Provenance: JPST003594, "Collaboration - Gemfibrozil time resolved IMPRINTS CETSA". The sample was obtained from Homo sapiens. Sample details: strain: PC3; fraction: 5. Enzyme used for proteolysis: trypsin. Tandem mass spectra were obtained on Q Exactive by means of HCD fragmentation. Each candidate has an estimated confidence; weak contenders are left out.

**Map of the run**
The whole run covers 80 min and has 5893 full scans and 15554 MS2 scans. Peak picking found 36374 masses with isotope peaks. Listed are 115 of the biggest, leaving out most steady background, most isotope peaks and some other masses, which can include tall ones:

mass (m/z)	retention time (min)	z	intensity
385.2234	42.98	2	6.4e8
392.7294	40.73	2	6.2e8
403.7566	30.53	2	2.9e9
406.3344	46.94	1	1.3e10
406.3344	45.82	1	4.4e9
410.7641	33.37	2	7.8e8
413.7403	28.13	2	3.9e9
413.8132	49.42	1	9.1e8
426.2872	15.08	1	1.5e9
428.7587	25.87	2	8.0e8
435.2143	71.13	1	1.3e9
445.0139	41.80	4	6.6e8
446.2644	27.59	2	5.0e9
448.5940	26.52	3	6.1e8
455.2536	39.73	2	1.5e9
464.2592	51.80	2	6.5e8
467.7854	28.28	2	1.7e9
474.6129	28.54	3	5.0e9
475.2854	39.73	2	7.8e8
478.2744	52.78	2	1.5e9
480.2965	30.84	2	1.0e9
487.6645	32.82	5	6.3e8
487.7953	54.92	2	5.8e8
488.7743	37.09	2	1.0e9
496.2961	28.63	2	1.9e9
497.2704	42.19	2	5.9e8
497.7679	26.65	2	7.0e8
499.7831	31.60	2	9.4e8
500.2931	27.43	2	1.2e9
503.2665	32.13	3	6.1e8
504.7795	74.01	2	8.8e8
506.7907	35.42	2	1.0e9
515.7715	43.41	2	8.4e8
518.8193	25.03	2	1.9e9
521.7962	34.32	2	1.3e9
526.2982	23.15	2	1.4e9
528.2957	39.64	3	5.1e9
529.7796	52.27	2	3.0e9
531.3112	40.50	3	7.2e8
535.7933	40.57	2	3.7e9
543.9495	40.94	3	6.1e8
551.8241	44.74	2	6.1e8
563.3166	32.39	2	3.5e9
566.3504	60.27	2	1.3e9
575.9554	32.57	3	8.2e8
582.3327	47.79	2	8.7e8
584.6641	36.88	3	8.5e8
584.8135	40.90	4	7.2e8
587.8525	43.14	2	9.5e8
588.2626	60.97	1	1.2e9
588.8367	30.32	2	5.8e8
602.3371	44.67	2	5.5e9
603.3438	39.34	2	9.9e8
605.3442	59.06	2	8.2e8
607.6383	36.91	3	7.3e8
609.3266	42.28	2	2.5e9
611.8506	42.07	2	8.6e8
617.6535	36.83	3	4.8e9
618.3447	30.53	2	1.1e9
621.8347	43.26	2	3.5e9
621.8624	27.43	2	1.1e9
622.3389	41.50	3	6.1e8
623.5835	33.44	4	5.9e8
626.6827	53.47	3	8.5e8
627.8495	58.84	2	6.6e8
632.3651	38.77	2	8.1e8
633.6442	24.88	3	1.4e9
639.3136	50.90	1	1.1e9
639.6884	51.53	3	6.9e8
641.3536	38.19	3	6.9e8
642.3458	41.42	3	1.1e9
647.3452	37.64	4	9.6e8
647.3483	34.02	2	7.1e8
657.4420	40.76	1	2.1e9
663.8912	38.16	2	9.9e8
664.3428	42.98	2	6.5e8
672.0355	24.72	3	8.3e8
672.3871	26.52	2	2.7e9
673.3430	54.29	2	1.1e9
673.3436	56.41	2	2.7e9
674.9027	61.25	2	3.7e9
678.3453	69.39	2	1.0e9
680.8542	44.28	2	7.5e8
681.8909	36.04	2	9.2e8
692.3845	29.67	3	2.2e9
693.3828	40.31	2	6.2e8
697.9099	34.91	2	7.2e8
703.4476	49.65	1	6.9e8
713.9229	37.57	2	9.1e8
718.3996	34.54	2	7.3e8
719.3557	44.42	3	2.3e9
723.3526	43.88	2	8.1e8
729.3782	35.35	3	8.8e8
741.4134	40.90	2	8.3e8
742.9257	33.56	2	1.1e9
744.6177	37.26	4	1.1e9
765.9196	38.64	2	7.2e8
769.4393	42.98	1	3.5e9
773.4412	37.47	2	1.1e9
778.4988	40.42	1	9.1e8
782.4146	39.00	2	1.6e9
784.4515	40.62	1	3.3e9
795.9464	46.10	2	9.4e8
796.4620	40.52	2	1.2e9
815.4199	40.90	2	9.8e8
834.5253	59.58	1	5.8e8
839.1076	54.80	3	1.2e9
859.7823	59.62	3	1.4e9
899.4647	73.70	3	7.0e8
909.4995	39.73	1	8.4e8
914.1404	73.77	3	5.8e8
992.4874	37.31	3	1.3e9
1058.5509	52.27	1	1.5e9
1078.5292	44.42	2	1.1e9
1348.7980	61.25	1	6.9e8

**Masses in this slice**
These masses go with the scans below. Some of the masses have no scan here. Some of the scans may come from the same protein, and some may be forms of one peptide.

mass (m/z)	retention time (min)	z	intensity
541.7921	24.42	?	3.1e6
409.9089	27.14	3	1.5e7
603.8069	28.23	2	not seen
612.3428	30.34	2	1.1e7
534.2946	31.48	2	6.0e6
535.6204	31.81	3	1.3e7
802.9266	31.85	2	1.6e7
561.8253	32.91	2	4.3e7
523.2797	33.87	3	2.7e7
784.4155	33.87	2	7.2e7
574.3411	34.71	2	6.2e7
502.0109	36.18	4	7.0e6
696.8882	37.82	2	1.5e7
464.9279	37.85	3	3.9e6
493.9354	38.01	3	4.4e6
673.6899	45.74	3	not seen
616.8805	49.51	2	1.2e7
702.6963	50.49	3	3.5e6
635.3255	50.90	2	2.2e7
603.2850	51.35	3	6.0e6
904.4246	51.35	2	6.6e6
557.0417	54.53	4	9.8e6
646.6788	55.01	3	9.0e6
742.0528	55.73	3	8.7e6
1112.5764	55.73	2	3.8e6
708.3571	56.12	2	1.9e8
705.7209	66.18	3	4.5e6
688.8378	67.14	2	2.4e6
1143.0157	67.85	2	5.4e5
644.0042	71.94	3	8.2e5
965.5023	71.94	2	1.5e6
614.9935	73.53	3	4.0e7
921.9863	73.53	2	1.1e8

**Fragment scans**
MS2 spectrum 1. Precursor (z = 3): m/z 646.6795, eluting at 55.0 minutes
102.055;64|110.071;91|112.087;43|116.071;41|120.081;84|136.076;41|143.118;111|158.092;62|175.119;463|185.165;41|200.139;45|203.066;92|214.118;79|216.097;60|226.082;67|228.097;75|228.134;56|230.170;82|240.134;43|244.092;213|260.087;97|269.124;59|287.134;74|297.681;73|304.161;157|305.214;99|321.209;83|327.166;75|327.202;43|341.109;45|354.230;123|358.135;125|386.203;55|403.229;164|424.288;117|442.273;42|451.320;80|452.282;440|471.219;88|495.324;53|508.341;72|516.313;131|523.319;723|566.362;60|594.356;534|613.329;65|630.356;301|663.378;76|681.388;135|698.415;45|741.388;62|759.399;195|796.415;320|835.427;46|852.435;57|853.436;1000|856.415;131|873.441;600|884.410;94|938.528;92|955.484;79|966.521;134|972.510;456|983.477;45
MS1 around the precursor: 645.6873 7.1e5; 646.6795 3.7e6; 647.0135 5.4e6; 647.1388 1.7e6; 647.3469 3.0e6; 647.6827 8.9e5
Candidate: [+304.2071]-FAASDGIVNENLVER - 99%
What each peak is:
102.055,immonium E
112.087,immonium R-17
120.081,immonium F
158.092,y1-17
175.119,y1
200.139,NL-28 internal
203.066,SD internal
214.118,VN internal
216.097,NE-28 internal
226.082,NE-18 internal
228.134,NL internal
244.092,NE internal
260.087,SDG internal
287.134,y2-17
304.161,y2
305.214,cleaved tag
327.202,IVN internal
358.135,NEN internal
386.203,y3-17
403.229,y3
424.288,a1
452.282,b1
471.219,NENL internal
495.324,a2
516.313,y4
523.319,b2
566.362,a3
594.356,b3
613.329,y5-17
630.356,y5
663.378,b4-18
681.388,b4
741.388,y6-18
759.399,y6
796.415,b5
835.427,b6-18
853.436,b6
856.415,y7-17
873.441,y7
938.528,a7
955.484,y8-17
966.521,b7
972.510,y8

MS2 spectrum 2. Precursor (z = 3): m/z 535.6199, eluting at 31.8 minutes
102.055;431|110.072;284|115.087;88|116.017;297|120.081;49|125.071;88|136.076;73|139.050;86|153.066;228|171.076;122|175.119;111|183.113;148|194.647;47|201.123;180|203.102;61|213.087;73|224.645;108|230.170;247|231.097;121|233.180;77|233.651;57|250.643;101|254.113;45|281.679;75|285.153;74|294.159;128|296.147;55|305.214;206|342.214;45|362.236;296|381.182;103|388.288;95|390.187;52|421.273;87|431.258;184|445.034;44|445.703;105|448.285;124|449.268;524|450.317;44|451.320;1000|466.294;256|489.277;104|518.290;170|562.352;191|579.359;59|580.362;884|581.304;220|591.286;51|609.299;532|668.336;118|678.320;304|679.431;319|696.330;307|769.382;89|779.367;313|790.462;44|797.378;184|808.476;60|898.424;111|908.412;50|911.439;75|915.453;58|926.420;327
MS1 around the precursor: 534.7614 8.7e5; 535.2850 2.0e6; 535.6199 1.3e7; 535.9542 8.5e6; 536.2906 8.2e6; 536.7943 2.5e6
Candidate: [+304.2071]-GSC[+57.0215]STEVEK[+304.2071] - 99%
What each peak is:
102.055,immonium E
203.102,TE-28 internal
213.087,TE-18 internal
231.097,TE internal
281.679,y2-18^2
305.214,cleaved tag
362.236,b1
421.273,a2
431.258,b2-18
449.268,b2
451.320,y1
562.352,y2-18
580.362,y2
581.304,a3
591.286,b3-18
609.299,b3
668.336,a4
678.320,b4-18
679.431,y3
696.330,b4
769.382,a5
779.367,b5-18
790.462,y4-18
797.378,b5
808.476,y4
898.424,a6
908.412,b6-18
926.420,b6

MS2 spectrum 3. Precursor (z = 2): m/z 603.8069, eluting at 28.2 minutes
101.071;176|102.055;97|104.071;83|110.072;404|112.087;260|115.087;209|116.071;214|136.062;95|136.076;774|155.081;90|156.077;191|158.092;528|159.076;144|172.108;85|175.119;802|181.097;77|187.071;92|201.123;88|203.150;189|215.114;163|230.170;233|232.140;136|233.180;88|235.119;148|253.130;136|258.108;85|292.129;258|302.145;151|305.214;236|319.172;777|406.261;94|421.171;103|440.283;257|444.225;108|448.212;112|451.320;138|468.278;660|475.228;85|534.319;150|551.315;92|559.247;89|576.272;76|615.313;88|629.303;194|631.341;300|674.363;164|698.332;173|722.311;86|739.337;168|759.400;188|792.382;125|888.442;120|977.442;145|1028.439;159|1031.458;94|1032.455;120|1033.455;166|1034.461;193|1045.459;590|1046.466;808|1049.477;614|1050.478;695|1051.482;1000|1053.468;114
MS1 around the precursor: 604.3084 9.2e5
Candidate: [+304.2071]-YYQESGR - 99%
What each peak is:
101.071,immonium Q
102.055,immonium E
112.087,immonium R-17
136.076,immonium Y
158.092,y1-17
175.119,y1
215.114,y2-17
232.140,y2
302.145,y3-17
305.214,cleaved tag
319.172,y3
421.171,YQE internal
440.283,a1
448.212,y4
468.278,b1
559.247,y5-17
576.272,y5
631.341,b2
722.311,y6-17
739.337,y6
759.400,b3
888.442,b4

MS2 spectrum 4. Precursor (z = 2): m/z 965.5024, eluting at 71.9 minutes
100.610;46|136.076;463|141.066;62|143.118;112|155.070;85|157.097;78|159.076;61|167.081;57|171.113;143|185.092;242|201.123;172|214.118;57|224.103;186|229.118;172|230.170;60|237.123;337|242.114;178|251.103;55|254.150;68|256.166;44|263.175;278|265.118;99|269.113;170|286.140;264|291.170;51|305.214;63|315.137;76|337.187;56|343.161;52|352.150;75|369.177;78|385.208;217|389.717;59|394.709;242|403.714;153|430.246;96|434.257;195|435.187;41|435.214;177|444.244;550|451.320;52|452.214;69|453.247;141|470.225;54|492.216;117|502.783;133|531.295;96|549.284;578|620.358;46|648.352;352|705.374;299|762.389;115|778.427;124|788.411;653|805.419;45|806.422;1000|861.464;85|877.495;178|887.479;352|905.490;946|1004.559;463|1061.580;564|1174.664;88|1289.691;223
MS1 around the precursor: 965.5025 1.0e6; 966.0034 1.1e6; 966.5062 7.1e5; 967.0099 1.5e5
Candidate: [+304.2071]-EDVGTVVGIDLGTTYS - 99%
What each peak is:
136.076,immonium Y
141.066,GT-18 internal
143.118,GI-28 internal
157.097,VG internal
159.076,GT internal
171.113,GI internal
201.123,TV internal
229.118,ID internal
237.123,TY-28 internal
251.103,y2-18
256.166,VVG internal
265.118,TY internal
269.113,y2
286.140,GID internal
305.214,cleaved tag
352.150,y3-18
385.208,VGID internal
434.257,b1
549.284,b2
620.358,a3
648.352,b3
705.374,b4
778.427,a5
788.411,b5-18
806.422,b5
877.495,a6
887.479,b6-18
905.490,b6
1004.559,b7
1061.580,b8
1174.664,b9
1289.691,b10

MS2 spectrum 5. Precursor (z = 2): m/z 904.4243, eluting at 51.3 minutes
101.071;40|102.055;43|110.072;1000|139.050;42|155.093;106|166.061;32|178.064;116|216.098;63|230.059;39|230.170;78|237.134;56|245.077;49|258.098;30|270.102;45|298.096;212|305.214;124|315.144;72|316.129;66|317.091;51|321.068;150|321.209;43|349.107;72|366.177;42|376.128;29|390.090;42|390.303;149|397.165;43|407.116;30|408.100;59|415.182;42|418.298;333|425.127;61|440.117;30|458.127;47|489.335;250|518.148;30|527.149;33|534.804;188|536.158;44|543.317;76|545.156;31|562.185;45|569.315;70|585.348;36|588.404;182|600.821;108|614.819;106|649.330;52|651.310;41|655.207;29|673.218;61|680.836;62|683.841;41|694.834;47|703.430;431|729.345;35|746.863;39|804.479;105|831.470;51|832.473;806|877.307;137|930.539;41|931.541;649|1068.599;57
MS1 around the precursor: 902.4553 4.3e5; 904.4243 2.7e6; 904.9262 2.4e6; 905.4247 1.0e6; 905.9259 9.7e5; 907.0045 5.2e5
Candidate: [+304.2071]-IAVDEVHC[+57.0215]C[+57.0215]SQW - 99%
What each peak is:
101.071,immonium Q
102.055,immonium E
110.072,immonium H
216.098,SQ internal
237.134,VH internal
245.077,DE internal
270.102,HC[+57.0215]-28 internal
298.096,HC[+57.0215] internal
305.214,cleaved tag
315.144,y2-18
316.129,y2-17
321.068,C[+57.0215]C[+57.0215] internal
366.177,EVH internal
376.128,C[+57.0215]SQ internal
390.090,C[+57.0215]C[+57.0215]S-18 internal
390.303,a1
397.165,VHC[+57.0215] internal
408.100,C[+57.0215]C[+57.0215]S internal
415.182,AVDE internal
418.298,b1
458.127,HC[+57.0215]C[+57.0215] internal
489.335,b2
534.804,b7^2
536.158,C[+57.0215]C[+57.0215]SQ internal
545.156,HC[+57.0215]C[+57.0215]S internal
588.404,b3
614.819,b8^2
694.834,b9^2
703.430,b4
729.345,b10-18^2
804.479,a5
832.473,b5
877.307,y6
931.541,b6
1068.599,b7

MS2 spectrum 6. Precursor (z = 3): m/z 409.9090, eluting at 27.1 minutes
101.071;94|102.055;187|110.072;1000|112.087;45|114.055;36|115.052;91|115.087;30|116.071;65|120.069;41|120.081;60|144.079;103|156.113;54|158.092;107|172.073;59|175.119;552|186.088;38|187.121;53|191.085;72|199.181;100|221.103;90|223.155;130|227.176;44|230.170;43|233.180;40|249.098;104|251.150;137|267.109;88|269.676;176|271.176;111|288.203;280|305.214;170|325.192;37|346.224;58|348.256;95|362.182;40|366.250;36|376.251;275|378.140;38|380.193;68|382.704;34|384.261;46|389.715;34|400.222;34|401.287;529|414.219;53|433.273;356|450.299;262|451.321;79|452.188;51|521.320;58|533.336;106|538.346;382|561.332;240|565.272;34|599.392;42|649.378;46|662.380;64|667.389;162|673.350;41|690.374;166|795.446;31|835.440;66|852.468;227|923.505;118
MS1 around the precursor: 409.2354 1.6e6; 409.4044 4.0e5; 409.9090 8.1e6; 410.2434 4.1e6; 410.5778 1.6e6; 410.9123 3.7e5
Candidate: [+304.2071]-AGQEHLLR - 99%
What each peak is:
101.071,immonium Q
102.055,immonium E
110.072,immonium H
112.087,immonium R-17
158.092,y1-17
175.119,y1
186.088,GQ internal
199.181,LL-28 internal
223.155,HL-28 internal
227.176,LL internal
249.098,EH-18 internal
251.150,HL internal
267.109,EH internal
269.676,y4^2
271.176,y2-17
288.203,y2
305.214,cleaved tag
325.192,y5-18^2
348.256,a1
362.182,EHL-18 internal
376.251,b1
380.193,EHL internal
384.261,y3-17
389.715,y6-17^2
401.287,y3
414.219,b5^2
433.273,b2
452.188,GQEH internal
521.320,y4-17
533.336,a3
538.346,y4
561.332,b3
649.378,y5-18
662.380,a4
667.389,y5
673.350,b4-17
690.374,b4
795.446,y6
835.440,y7-17
852.468,y7

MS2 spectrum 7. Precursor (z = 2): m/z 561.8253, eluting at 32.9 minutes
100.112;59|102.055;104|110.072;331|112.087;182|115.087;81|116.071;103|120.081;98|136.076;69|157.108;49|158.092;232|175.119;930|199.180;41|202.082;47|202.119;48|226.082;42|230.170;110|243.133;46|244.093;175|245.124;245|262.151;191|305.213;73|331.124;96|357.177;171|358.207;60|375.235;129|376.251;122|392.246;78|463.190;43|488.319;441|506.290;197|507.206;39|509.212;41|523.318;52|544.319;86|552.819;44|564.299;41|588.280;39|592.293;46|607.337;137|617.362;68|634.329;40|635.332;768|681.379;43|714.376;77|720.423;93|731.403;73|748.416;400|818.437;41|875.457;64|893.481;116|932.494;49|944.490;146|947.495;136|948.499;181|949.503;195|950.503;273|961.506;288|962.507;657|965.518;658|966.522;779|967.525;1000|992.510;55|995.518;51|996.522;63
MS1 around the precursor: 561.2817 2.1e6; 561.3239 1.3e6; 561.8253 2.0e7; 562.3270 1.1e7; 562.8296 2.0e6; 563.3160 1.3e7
Candidate: [+304.2071]-SNELISR - 99%
What each peak is:
102.055,immonium E
112.087,immonium R-17
157.108,y1-18
158.092,y1-17
175.119,y1
245.124,y2-17
262.151,y2
305.213,cleaved tag
357.177,NEL internal
358.207,y3-17
375.235,y3
392.246,b1
488.319,y4
506.290,b2
552.819,precursor-18^2
607.337,a3
617.362,y5
635.332,b3
714.376,y6-17
720.423,a4
731.403,y6
748.416,b4

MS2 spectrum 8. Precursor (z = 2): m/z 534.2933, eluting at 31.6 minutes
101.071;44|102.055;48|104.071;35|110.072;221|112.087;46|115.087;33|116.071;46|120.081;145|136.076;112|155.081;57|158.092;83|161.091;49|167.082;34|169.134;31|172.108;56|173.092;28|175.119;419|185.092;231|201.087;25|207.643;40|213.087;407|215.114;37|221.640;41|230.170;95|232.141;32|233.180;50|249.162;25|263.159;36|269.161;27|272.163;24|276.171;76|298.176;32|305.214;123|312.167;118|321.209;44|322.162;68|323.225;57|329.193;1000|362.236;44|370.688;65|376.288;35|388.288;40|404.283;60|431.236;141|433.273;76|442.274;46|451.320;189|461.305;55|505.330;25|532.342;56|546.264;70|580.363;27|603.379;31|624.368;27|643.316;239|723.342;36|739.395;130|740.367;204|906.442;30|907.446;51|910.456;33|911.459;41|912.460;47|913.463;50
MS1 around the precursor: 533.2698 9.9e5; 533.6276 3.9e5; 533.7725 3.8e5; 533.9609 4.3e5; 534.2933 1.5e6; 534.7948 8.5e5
Candidate: [+304.2071]-GVYDPGR - 95%
What each peak is:
112.087,immonium R-17
136.076,immonium Y
158.092,y1-17
175.119,y1
215.114,y2-17
232.141,y2
305.214,cleaved tag
312.167,y3-17
329.193,y3
362.236,b1
461.305,b2
624.368,b3
739.395,b4

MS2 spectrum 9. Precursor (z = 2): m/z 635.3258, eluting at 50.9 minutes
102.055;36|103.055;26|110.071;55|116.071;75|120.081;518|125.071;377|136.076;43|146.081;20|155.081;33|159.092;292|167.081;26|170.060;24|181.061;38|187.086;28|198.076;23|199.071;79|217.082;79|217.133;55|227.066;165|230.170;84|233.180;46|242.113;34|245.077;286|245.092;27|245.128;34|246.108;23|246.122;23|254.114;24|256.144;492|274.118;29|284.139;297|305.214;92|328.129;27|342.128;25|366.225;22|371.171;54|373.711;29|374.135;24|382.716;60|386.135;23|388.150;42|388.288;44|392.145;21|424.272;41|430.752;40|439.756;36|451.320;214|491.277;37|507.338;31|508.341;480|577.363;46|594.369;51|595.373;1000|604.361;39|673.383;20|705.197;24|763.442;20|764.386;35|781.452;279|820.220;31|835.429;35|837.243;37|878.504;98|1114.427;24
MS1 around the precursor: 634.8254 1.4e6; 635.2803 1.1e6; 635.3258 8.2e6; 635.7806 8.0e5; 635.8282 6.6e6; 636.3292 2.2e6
Candidate: EDFPWSGK[+304.2071] - 99%
What each peak is:
102.055,a1
120.081,immonium F
159.092,immonium W
217.082,a2
217.133,FP-28 internal
227.066,b2-18
245.077,b2
245.128,FP internal
246.122,WS-28 internal
256.144,PW-28 internal
274.118,WS internal
284.139,PW internal
305.214,cleaved tag
371.171,PWS internal
374.135,b3-18
382.716,y4-17^2
392.145,b3
430.752,y5-18^2
439.756,y5^2
451.320,y1
508.341,y2
577.363,y3-18
595.373,y3
763.442,y4-18
781.452,y4
878.504,y5

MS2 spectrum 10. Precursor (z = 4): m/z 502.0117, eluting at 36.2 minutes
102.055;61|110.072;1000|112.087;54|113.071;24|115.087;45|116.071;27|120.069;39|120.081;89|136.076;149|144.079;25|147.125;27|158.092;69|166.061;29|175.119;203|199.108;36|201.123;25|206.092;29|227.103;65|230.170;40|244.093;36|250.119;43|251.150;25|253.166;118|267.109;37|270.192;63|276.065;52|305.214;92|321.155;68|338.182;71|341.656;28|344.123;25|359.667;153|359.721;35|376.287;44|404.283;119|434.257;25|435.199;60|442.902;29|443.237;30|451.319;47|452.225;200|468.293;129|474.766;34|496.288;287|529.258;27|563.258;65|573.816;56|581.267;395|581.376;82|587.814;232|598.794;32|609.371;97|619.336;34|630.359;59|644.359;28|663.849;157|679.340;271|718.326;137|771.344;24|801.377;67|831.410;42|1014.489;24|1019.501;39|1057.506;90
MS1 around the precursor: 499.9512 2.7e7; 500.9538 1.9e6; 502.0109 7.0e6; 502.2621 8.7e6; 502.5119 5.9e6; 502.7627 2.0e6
Candidate: [+304.2071]-VC[+57.0215]DIRPEIHENYR - 99%
What each peak is:
102.055,immonium E
110.072,immonium H
112.087,immonium R-17
136.076,immonium Y
158.092,y1-17
175.119,y1
199.108,PE-28 internal
227.103,PE internal
244.093,EN internal
251.150,IH internal
267.109,HE internal
270.192,IR internal
276.065,C[+57.0215]D internal
305.214,cleaved tag
321.155,y2-17
338.182,y2
359.667,y5^2
376.287,a1
404.283,b1
435.199,y3-17
442.902,y10^3
443.237,y10^3 iso1
452.225,y3
474.766,b5^2
496.288,IRPE internal
529.258,y8^2
563.258,y4-18
581.267,y4
587.814,b7^2
598.794,y9-17^2
644.359,b8^2
663.849,y10^2
679.340,b3
718.326,y5
801.377,y12^2
831.410,y6
1057.506,y8

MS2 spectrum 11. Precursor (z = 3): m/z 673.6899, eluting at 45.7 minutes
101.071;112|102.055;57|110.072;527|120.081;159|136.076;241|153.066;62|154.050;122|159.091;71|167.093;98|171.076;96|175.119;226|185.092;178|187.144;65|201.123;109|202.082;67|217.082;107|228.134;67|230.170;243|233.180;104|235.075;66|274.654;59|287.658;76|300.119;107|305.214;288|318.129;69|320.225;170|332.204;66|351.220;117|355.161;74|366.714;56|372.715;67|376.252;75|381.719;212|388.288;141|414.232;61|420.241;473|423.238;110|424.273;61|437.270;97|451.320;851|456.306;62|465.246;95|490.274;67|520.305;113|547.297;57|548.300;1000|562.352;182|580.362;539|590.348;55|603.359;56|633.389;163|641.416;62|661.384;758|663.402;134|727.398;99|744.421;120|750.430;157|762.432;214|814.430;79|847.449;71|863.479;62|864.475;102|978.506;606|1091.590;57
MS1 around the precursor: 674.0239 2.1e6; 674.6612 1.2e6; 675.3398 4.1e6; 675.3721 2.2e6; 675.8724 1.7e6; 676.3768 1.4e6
Candidate: [+304.2071]-DQLTTDLNSM[+15.9949]EK[+304.2071] - 99%
What each peak is:
101.071,immonium Q
102.055,immonium E
202.082,NS internal
217.082,TD internal
228.134,LN internal
235.075,SM[+15.9949] internal
300.119,TTD-18 internal
305.214,cleaved tag
318.129,TTD internal
420.241,b1
451.320,y1
520.305,a2
548.300,b2
562.352,y2-18
580.362,y2
633.389,a3
661.384,b3
663.402,y3-64
727.398,y3
744.421,b4-18
750.430,y4-64
762.432,b4
814.430,y4
863.479,b5
864.475,y5-64
978.506,b6
1091.590,b7

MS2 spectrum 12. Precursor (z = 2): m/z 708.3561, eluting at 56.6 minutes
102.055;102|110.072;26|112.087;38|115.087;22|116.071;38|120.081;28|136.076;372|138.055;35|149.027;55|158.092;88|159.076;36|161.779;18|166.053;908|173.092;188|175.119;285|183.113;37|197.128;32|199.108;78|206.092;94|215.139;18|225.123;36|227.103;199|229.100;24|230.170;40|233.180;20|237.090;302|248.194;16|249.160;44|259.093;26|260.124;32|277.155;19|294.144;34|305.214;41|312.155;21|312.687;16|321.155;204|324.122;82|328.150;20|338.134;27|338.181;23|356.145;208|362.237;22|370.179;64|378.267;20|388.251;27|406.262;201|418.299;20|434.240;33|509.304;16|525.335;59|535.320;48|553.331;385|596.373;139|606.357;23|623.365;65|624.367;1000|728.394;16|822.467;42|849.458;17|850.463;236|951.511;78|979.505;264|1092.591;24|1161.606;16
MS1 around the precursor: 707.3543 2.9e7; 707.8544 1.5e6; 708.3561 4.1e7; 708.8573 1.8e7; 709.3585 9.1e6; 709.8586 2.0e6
Candidate: [+304.2071]-TFAPEEISAM[+15.9949] - 99%
What each peak is:
102.055,immonium E
120.081,immonium F
159.076,SA internal
166.053,y1
173.092,y2-64
199.108,PE-28 internal
227.103,PE internal
237.090,y2
259.093,EE internal
260.124,y3-64
305.214,cleaved tag
324.122,y3
338.134,PEE-18 internal
356.145,PEE internal
378.267,a1
406.262,b1
525.335,a2
535.320,b2-18
553.331,b2
596.373,a3
606.357,b3-18
624.367,b3
822.467,a5
850.463,b5
951.511,a6
979.505,b6
1092.591,b7
1161.606,b8-18

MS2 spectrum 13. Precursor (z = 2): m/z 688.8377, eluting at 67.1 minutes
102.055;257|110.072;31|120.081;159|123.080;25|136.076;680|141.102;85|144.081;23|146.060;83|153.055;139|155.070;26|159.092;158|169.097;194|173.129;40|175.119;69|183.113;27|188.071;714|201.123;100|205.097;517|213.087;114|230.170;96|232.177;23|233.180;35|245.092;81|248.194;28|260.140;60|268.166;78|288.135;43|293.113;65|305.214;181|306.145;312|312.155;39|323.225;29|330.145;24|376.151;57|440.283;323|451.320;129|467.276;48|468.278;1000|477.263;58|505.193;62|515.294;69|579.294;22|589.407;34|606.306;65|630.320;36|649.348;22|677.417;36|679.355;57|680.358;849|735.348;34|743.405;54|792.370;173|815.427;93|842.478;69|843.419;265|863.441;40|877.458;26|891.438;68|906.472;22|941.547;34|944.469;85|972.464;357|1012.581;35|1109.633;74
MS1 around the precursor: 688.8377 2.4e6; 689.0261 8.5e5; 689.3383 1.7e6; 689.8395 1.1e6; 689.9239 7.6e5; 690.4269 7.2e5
Candidate: [+304.2071]-YPDYEVTW - 99%
What each peak is:
102.055,immonium E
136.076,immonium Y
159.092,immonium W
173.129,VT-28 internal
183.113,VT-18 internal
201.123,VT internal
205.097,y1
213.087,PD internal
288.135,y2-18
293.113,YE internal
305.214,cleaved tag
306.145,y2
376.151,PDY internal
440.283,a1
468.278,b1
505.193,PDYE internal
680.358,b3
815.427,a4
843.419,b4
944.469,a5
972.464,b5

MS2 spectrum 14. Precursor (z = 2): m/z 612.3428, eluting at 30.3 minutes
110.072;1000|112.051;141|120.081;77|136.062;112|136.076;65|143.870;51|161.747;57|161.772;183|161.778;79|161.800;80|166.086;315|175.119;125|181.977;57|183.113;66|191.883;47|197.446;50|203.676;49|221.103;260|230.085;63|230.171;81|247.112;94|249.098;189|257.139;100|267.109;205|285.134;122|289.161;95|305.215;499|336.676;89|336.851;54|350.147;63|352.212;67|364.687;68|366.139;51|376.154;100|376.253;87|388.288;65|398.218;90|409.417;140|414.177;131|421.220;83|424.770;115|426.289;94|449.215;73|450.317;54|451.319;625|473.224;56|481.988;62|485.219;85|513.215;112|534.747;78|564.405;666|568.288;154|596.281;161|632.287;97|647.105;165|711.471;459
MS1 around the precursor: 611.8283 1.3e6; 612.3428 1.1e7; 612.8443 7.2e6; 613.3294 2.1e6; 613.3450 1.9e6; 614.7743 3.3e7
Candidate: VM[+15.9949]EHFIK[+304.2071] - 98%
What each peak is:
110.072,immonium H
120.081,immonium F
183.113,b2-64
247.112,b2
305.215,cleaved tag
376.154,b3
398.218,HFI internal
414.177,EHF internal
424.770,y4^2
449.215,b4-64
451.319,y1
485.219,a4
513.215,b4
564.405,y2
596.281,b5-64
711.471,y3

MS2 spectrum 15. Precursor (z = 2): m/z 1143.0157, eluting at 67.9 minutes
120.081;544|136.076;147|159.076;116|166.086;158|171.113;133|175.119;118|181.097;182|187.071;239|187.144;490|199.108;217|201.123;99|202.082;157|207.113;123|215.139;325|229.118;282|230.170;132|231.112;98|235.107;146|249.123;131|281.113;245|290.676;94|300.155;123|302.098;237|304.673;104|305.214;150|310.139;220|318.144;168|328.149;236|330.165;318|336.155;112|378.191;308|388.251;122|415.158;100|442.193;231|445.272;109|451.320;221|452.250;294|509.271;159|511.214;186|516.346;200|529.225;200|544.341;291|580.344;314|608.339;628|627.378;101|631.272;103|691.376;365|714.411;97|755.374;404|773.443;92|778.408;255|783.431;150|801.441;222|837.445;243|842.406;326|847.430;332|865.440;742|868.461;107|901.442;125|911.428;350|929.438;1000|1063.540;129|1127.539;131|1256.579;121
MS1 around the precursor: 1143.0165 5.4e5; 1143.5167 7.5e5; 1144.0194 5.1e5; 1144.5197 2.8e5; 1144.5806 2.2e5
Candidate: [+304.2071]-M[+15.9949]GVM[+15.9949]SSPTENSFTLDADF - 99%
What each peak is:
120.081,immonium F
166.086,y1
281.113,y2
300.155,LDA internal
302.098,DAD internal
305.214,cleaved tag
310.139,PTE-18 internal
318.144,SFT-18 internal
328.149,PTE internal
330.165,TLD internal
336.155,SFT internal
442.193,PTEN internal
445.272,b2-64
452.250,b1
509.271,b2
529.225,PTENS internal
544.341,b3-64
580.344,a3
608.339,b3
691.376,b4-64
755.374,b4
778.408,b5-64
842.406,b5
865.440,b6-64
901.442,a6
911.428,b6-18
929.438,b6
1063.540,b8-64
1127.539,b8
1256.579,b9

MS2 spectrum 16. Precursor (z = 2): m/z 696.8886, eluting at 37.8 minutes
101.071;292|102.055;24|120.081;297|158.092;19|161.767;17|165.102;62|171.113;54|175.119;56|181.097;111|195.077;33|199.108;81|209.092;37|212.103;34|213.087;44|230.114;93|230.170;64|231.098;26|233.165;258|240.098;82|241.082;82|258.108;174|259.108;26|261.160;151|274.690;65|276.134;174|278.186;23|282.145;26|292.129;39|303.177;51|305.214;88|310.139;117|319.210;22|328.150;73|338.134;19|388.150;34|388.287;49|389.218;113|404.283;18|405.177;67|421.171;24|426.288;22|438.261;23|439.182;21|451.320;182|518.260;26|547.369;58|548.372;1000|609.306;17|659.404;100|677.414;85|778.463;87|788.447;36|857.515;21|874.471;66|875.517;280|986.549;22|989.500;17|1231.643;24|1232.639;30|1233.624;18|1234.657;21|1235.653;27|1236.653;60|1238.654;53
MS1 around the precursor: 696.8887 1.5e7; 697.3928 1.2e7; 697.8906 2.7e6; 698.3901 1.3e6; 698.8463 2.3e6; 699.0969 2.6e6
Candidate: IFQEPTEPK[+304.2071] - 99%
What each peak is:
101.071,immonium Q
102.055,immonium E
120.081,immonium F
171.113,PT-28 internal
181.097,PT-18 internal
199.108,PT internal
213.087,TE-18 internal
230.114,QE-28 internal
231.098,TE internal
233.165,a2
240.098,QE-18 internal
258.108,QE internal
261.160,b2
276.134,FQ internal
305.214,cleaved tag
310.139,EPT-18 internal
328.150,EPT internal
389.218,b3
405.177,FQE internal
438.261,y5^2
451.320,y1
518.260,b4
548.372,y2
659.404,y3-18
677.414,y3
778.463,y4
875.517,y5
986.549,y6-18

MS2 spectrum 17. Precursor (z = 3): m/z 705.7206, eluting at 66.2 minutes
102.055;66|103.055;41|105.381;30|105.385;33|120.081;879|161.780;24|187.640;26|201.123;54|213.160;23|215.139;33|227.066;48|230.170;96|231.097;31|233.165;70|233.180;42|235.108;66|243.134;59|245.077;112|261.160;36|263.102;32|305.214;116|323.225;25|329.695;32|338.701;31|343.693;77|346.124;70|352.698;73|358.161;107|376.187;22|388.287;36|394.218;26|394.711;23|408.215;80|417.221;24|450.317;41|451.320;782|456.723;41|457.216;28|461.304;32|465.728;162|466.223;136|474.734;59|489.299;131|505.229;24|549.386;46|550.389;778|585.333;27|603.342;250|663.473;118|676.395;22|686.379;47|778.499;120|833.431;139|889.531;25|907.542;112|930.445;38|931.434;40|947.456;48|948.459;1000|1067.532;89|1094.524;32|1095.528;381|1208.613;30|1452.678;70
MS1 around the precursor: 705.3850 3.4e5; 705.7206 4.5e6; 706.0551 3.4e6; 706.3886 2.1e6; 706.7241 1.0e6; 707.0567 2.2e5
Candidate: [+304.2071]-PSNTEDFIEDIVK[+304.2071] - 99%
What each peak is:
102.055,immonium E
120.081,immonium F
213.160,IV internal
215.139,IE-28 internal
227.066,ED-18 internal
231.097,TE internal
233.165,FI-28 internal
235.108,DF-28 internal
243.134,IE internal
245.077,ED internal
261.160,FI internal
263.102,DF internal
305.214,cleaved tag
346.124,TED internal
358.161,IED internal
376.187,DFI internal
451.320,y1
461.304,a2
489.299,b2
505.229,EDFI internal
550.389,y2
585.333,b3-18
603.342,b3
663.473,y3
686.379,b4-18
778.499,y4
833.431,b5
889.531,y5-18
907.542,y5
930.445,b6-18
931.434,b6-17
948.459,b6
1067.532,a7
1095.528,b7
1208.613,b8
1452.678,b10

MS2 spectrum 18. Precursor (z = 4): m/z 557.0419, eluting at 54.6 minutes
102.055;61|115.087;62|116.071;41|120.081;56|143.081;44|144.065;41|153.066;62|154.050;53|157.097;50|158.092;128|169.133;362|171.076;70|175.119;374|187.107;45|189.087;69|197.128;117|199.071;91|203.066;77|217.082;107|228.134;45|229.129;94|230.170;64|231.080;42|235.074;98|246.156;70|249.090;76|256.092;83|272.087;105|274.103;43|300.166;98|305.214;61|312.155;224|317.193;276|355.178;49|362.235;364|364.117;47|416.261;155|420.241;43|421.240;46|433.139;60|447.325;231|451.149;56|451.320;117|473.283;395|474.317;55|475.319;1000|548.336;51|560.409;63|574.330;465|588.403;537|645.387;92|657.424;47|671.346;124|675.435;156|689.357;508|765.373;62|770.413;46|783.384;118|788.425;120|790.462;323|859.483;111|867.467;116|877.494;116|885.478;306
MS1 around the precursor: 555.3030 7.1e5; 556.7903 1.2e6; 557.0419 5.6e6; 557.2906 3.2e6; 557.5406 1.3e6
Candidate: [+304.2071]-GLLSDSM[+15.9949]TDVPVDTGVAAR at M+1 - 99%
What each peak is:
115.087,AA-28 internal
143.081,AA internal
157.097,GV internal
158.092,y1-17
169.133,VP-28 internal
175.119,y1
189.087,TD-28 internal
197.128,VP internal
199.071,TD-18 internal
203.066,SD internal
217.082,TD internal
228.134,GVA internal
229.129,y2-17
231.080,M[+15.9949]T-18 internal
235.074,SM[+15.9949] internal
246.156,y2
249.090,M[+15.9949]T internal
256.092,DTG-18 internal
274.103,DTG internal
300.166,y3-17
305.214,cleaved tag
312.155,DVP internal
317.193,y3
362.235,b1
364.117,M[+15.9949]TD internal
416.261,y4
447.325,a2
451.149,DSM[+15.9949]T internal
473.283,y5
475.319,b2
560.409,a3
574.330,y6
588.403,b3
657.424,b4-18
671.346,y7-18
675.435,b4
689.357,y7
770.413,y8-18
788.425,y8
790.462,b5
859.483,b6-18
867.467,y9-18
877.494,b6
885.478,y9

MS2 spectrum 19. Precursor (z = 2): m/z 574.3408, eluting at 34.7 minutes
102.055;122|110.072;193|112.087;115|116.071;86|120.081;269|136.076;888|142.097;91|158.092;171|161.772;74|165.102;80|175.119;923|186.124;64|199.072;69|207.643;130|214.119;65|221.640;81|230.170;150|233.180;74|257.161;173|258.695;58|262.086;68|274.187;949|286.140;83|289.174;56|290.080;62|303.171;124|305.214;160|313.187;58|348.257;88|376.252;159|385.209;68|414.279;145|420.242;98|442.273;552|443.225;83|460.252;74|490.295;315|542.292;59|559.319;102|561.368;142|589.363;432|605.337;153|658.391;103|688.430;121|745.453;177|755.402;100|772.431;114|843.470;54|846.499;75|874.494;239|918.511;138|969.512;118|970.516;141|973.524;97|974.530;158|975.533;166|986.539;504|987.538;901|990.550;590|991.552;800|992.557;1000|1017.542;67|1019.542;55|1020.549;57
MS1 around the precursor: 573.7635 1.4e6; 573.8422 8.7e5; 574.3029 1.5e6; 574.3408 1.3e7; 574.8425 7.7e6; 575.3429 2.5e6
Candidate: [+304.2071]-ANVVGEVR - 99%
What each peak is:
102.055,immonium E
112.087,immonium R-17
158.092,y1-17
175.119,y1
257.161,y2-17
274.187,y2
286.140,VGE internal
305.214,cleaved tag
313.187,NVV internal
348.257,a1
376.252,b1
385.209,VVGE internal
443.225,y4-17
460.252,y4
490.295,b2
542.292,y5-17
559.319,y5
561.368,a3
589.363,b3
658.391,y6
688.430,b4
745.453,b5
755.402,y7-17
772.431,y7
846.499,a6
874.494,b6

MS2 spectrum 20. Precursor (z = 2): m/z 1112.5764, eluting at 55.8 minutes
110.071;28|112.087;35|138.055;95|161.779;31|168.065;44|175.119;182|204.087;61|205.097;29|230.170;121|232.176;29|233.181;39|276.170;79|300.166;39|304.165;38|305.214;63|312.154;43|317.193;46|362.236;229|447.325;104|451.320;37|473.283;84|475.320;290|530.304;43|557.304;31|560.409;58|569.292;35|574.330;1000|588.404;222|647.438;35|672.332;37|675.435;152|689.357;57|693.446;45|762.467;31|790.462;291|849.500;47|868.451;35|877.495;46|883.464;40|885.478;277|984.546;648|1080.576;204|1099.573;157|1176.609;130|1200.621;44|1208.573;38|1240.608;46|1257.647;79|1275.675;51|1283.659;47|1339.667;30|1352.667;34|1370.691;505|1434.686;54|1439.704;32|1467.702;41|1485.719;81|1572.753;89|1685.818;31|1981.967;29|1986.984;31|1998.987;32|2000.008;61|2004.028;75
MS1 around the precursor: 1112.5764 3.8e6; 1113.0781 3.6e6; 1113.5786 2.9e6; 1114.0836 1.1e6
Candidate: [+304.2071]-GLLSDSM[+15.9949]TDVPVDTGVAAR - 99%
What each peak is:
112.087,immonium R-17
175.119,y1
300.166,y3-17
305.214,cleaved tag
312.154,DVP internal
317.193,y3
362.236,b1
447.325,a2
473.283,y5
475.320,b2
557.304,y6-17
560.409,a3
569.292,PVDTGV internal
574.330,y6
588.404,b3
647.438,a4
672.332,y7-17
675.435,b4
689.357,y7
762.467,a5
790.462,b5
849.500,a6
868.451,y9-17
877.495,b6
885.478,y9
984.546,y10
1080.576,precursor-64^2
1099.573,y11
1176.609,b9-64
1200.621,y12
1240.608,b9
1275.675,b10-64
1283.659,y13-64
1339.667,b10
1370.691,y14-64
1434.686,y14
1485.719,y15-64
1572.753,y16-64

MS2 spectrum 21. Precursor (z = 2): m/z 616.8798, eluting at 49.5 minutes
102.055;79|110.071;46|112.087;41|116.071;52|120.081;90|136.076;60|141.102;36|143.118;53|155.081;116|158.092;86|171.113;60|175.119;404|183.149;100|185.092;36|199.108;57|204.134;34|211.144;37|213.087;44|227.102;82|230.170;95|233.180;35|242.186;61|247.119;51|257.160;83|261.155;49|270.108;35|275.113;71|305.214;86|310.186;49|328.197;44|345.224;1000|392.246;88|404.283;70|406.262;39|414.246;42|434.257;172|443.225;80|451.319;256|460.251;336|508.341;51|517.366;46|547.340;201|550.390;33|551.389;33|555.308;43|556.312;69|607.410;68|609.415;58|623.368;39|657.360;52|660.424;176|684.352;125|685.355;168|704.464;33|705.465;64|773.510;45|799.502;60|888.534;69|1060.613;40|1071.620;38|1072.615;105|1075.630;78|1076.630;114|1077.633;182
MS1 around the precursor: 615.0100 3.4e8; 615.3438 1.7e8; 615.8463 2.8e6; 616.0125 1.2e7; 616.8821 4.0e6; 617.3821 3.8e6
Candidate: [+304.2071]-EIIIN[+0.9840]AVR - 99%
What each peak is:
102.055,immonium E
112.087,immonium R-17
143.118,AV-28 internal
158.092,y1-17
171.113,AV internal
175.119,y1
257.160,y2-17
305.214,cleaved tag
328.197,y3-17
345.224,y3
406.262,a1
434.257,b1
443.225,y4-17
460.251,y4
547.340,b2
556.312,y5-17
660.424,b3
773.510,b4
799.502,y7
888.534,b5

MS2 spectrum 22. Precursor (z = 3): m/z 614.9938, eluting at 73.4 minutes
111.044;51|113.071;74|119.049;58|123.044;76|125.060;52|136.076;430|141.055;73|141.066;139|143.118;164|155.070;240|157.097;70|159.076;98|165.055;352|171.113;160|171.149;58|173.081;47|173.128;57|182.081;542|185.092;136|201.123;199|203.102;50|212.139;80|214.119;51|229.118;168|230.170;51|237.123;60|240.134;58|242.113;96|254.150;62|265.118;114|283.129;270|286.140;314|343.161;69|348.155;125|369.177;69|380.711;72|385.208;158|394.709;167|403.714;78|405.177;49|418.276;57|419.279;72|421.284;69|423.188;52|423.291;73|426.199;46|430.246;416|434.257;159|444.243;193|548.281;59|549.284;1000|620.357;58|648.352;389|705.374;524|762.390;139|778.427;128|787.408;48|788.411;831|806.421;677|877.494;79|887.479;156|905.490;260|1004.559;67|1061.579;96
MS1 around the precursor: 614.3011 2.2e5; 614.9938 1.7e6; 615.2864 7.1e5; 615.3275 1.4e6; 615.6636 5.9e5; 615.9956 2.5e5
Compared with scan 4, the neutral mass is about 87.03 Da lighter. The peaks in common include that scan's b1, b2, b3, b4, b5, b6, b7 and b8. Shifted by that mass: that scan's y2 to 182.081 (y1 here).
Candidate: [+304.2071]-EDVGTVVGIDLGTTY - 99%
What each peak is:
136.076,immonium Y
141.066,GT-18 internal
143.118,GI-28 internal
157.097,VG internal
159.076,GT internal
171.113,GI internal
173.128,TV-28 internal
182.081,y1
185.092,TT-18 internal
201.123,TV internal
203.102,TT internal
229.118,ID internal
265.118,y2-18
283.129,y2
286.140,GID internal
385.208,VGID internal
423.188,y4-18
434.257,b1
549.284,b2
620.357,a3
648.352,b3
705.374,b4
778.427,a5
788.411,b5-18
806.421,b5
877.494,a6
887.479,b6-18
905.490,b6
1004.559,b7
1061.579,b8

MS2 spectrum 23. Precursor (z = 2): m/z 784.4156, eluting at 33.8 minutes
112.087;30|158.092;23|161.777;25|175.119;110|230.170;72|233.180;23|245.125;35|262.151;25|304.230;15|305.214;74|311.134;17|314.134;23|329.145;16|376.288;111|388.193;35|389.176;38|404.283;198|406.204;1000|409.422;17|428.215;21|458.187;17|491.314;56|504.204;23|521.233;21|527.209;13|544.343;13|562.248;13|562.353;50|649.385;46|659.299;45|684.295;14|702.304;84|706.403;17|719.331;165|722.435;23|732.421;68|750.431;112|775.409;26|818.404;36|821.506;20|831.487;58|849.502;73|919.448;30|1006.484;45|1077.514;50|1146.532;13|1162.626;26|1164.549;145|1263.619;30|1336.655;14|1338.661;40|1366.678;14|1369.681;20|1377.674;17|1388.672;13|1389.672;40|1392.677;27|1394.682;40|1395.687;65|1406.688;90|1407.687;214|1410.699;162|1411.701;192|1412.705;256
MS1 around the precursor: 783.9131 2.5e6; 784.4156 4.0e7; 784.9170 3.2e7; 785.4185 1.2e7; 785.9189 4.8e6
Candidate: [+304.2071]-VSASTVPTDGSSR - 99%
What each peak is:
112.087,immonium R-17
158.092,y1-17
175.119,y1
245.125,y2-17
262.151,y2
305.214,cleaved tag
314.134,PTD internal
376.288,a1
388.193,y4-18
389.176,y4-17
404.283,b1
406.204,y4
458.187,PTDGS internal
491.314,b2
504.204,y5-17
521.233,y5
544.343,b3-18
562.353,b3
649.385,b4
702.304,y7-17
719.331,y7
722.435,a5
732.421,b5-18
750.431,b5
775.409,precursor-18^2
818.404,y8
821.506,a6
831.487,b6-18
849.502,b6
919.448,y9
1006.484,y10
1077.514,y11
1146.532,y12-18
1162.626,b9
1164.549,y12

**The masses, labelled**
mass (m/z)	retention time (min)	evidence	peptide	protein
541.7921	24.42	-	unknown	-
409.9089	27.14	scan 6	[+304.2071]-AGQEHLLR	UAP1 (or a close relative)
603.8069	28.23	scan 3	[+304.2071]-YYQESGR	RECQL (or a close relative)
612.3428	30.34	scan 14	VM[+15.9949]EHFIK[+304.2071]	HSPA5
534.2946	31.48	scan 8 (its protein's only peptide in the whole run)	[+304.2071]-GVYDPGR	RNF11 (rests on one peptide)
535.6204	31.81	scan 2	[+304.2071]-GSC[+57.0215]STEVEK[+304.2071]	ATP6V1G1
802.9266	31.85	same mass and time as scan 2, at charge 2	[+304.2071]-GSC[+57.0215]STEVEK[+304.2071]	ATP6V1G1
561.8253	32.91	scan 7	[+304.2071]-SNELISR	RRM2 (or a close relative)
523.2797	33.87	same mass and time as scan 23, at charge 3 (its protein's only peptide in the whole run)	[+304.2071]-VSASTVPTDGSSR	MAVS (rests on one peptide)
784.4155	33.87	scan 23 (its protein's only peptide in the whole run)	[+304.2071]-VSASTVPTDGSSR	MAVS (rests on one peptide)
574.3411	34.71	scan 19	[+304.2071]-ANVVGEVR	SEC16A
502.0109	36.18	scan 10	[+304.2071]-VC[+57.0215]DIRPEIHENYR	ATP6V1G1
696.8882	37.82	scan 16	IFQEPTEPK[+304.2071]	RRM2
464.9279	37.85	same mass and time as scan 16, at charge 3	IFQEPTEPK[+304.2071]	RRM2
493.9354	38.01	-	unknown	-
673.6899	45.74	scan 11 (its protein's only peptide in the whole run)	[+304.2071]-DQLTTDLNSM[+15.9949]EK[+304.2071]	TACC3 (rests on one peptide)
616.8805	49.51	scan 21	[+304.2071]-EIIIN[+0.9840]AVR	RRM2
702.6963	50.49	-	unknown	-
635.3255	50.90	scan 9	EDFPWSGK[+304.2071]	RECQL
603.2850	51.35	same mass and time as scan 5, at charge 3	[+304.2071]-IAVDEVHC[+57.0215]C[+57.0215]SQW	RECQL
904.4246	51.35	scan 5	[+304.2071]-IAVDEVHC[+57.0215]C[+57.0215]SQW	RECQL
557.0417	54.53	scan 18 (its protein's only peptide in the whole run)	[+304.2071]-GLLSDSM[+15.9949]TDVPVDTGVAAR at M+1	TPD52L2 (rests on one peptide)
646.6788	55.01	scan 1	[+304.2071]-FAASDGIVNENLVER	RRM2 (or a close relative)
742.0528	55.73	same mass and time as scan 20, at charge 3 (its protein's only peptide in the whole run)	[+304.2071]-GLLSDSM[+15.9949]TDVPVDTGVAAR	TPD52L2 (rests on one peptide)
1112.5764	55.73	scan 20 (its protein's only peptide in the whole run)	[+304.2071]-GLLSDSM[+15.9949]TDVPVDTGVAAR	TPD52L2 (rests on one peptide)
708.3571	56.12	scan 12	[+304.2071]-TFAPEEISAM[+15.9949]	HSPA5
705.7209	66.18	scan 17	[+304.2071]-PSNTEDFIEDIVK[+304.2071]	RECQL
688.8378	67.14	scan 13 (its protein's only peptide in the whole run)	[+304.2071]-YPDYEVTW	PHPT1 (rests on one peptide)
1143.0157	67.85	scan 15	[+304.2071]-M[+15.9949]GVM[+15.9949]SSPTENSFTLDADF	RRM2
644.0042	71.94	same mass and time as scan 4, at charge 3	[+304.2071]-EDVGTVVGIDLGTTYS	HSPA5
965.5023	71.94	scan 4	[+304.2071]-EDVGTVVGIDLGTTYS	HSPA5
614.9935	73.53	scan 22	[+304.2071]-EDVGTVVGIDLGTTY	HSPA5
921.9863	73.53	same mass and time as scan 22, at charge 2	[+304.2071]-EDVGTVVGIDLGTTY	HSPA5

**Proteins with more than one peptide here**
- Scans 1, 7, 15, 16 and 21: 5 peptides of Ribonucleoside-diphosphate reductase subunit M2 (RRM2, P31350). These scans cover residues 51-59, 134-148, 258-264, 291-298 and 372-389 of its 389 residues. 2 of the peptides could also come from a close relative.
- Scans 2 and 10: 2 peptides of V-type proton ATPase subunit G 1 (ATP6V1G1, O75348). These scans cover residues 67-75 and 103-115 of its 118 residues.
- Scans 3, 5, 9 and 17: 4 peptides of ATP-dependent DNA helicase Q1 (RECQL, P46063). These scans cover residues 71-78, 216-227, 294-306 and 398-404 of its 649 residues. 1 of the peptides could also come from a close relative.
- Scans 4, 12, 14 and 22: 4 peptides of Endoplasmic reticulum chaperone BiP (HSPA5, P11021). These scans cover residues 25-40, 139-148 and 262-268 of its 654 residues.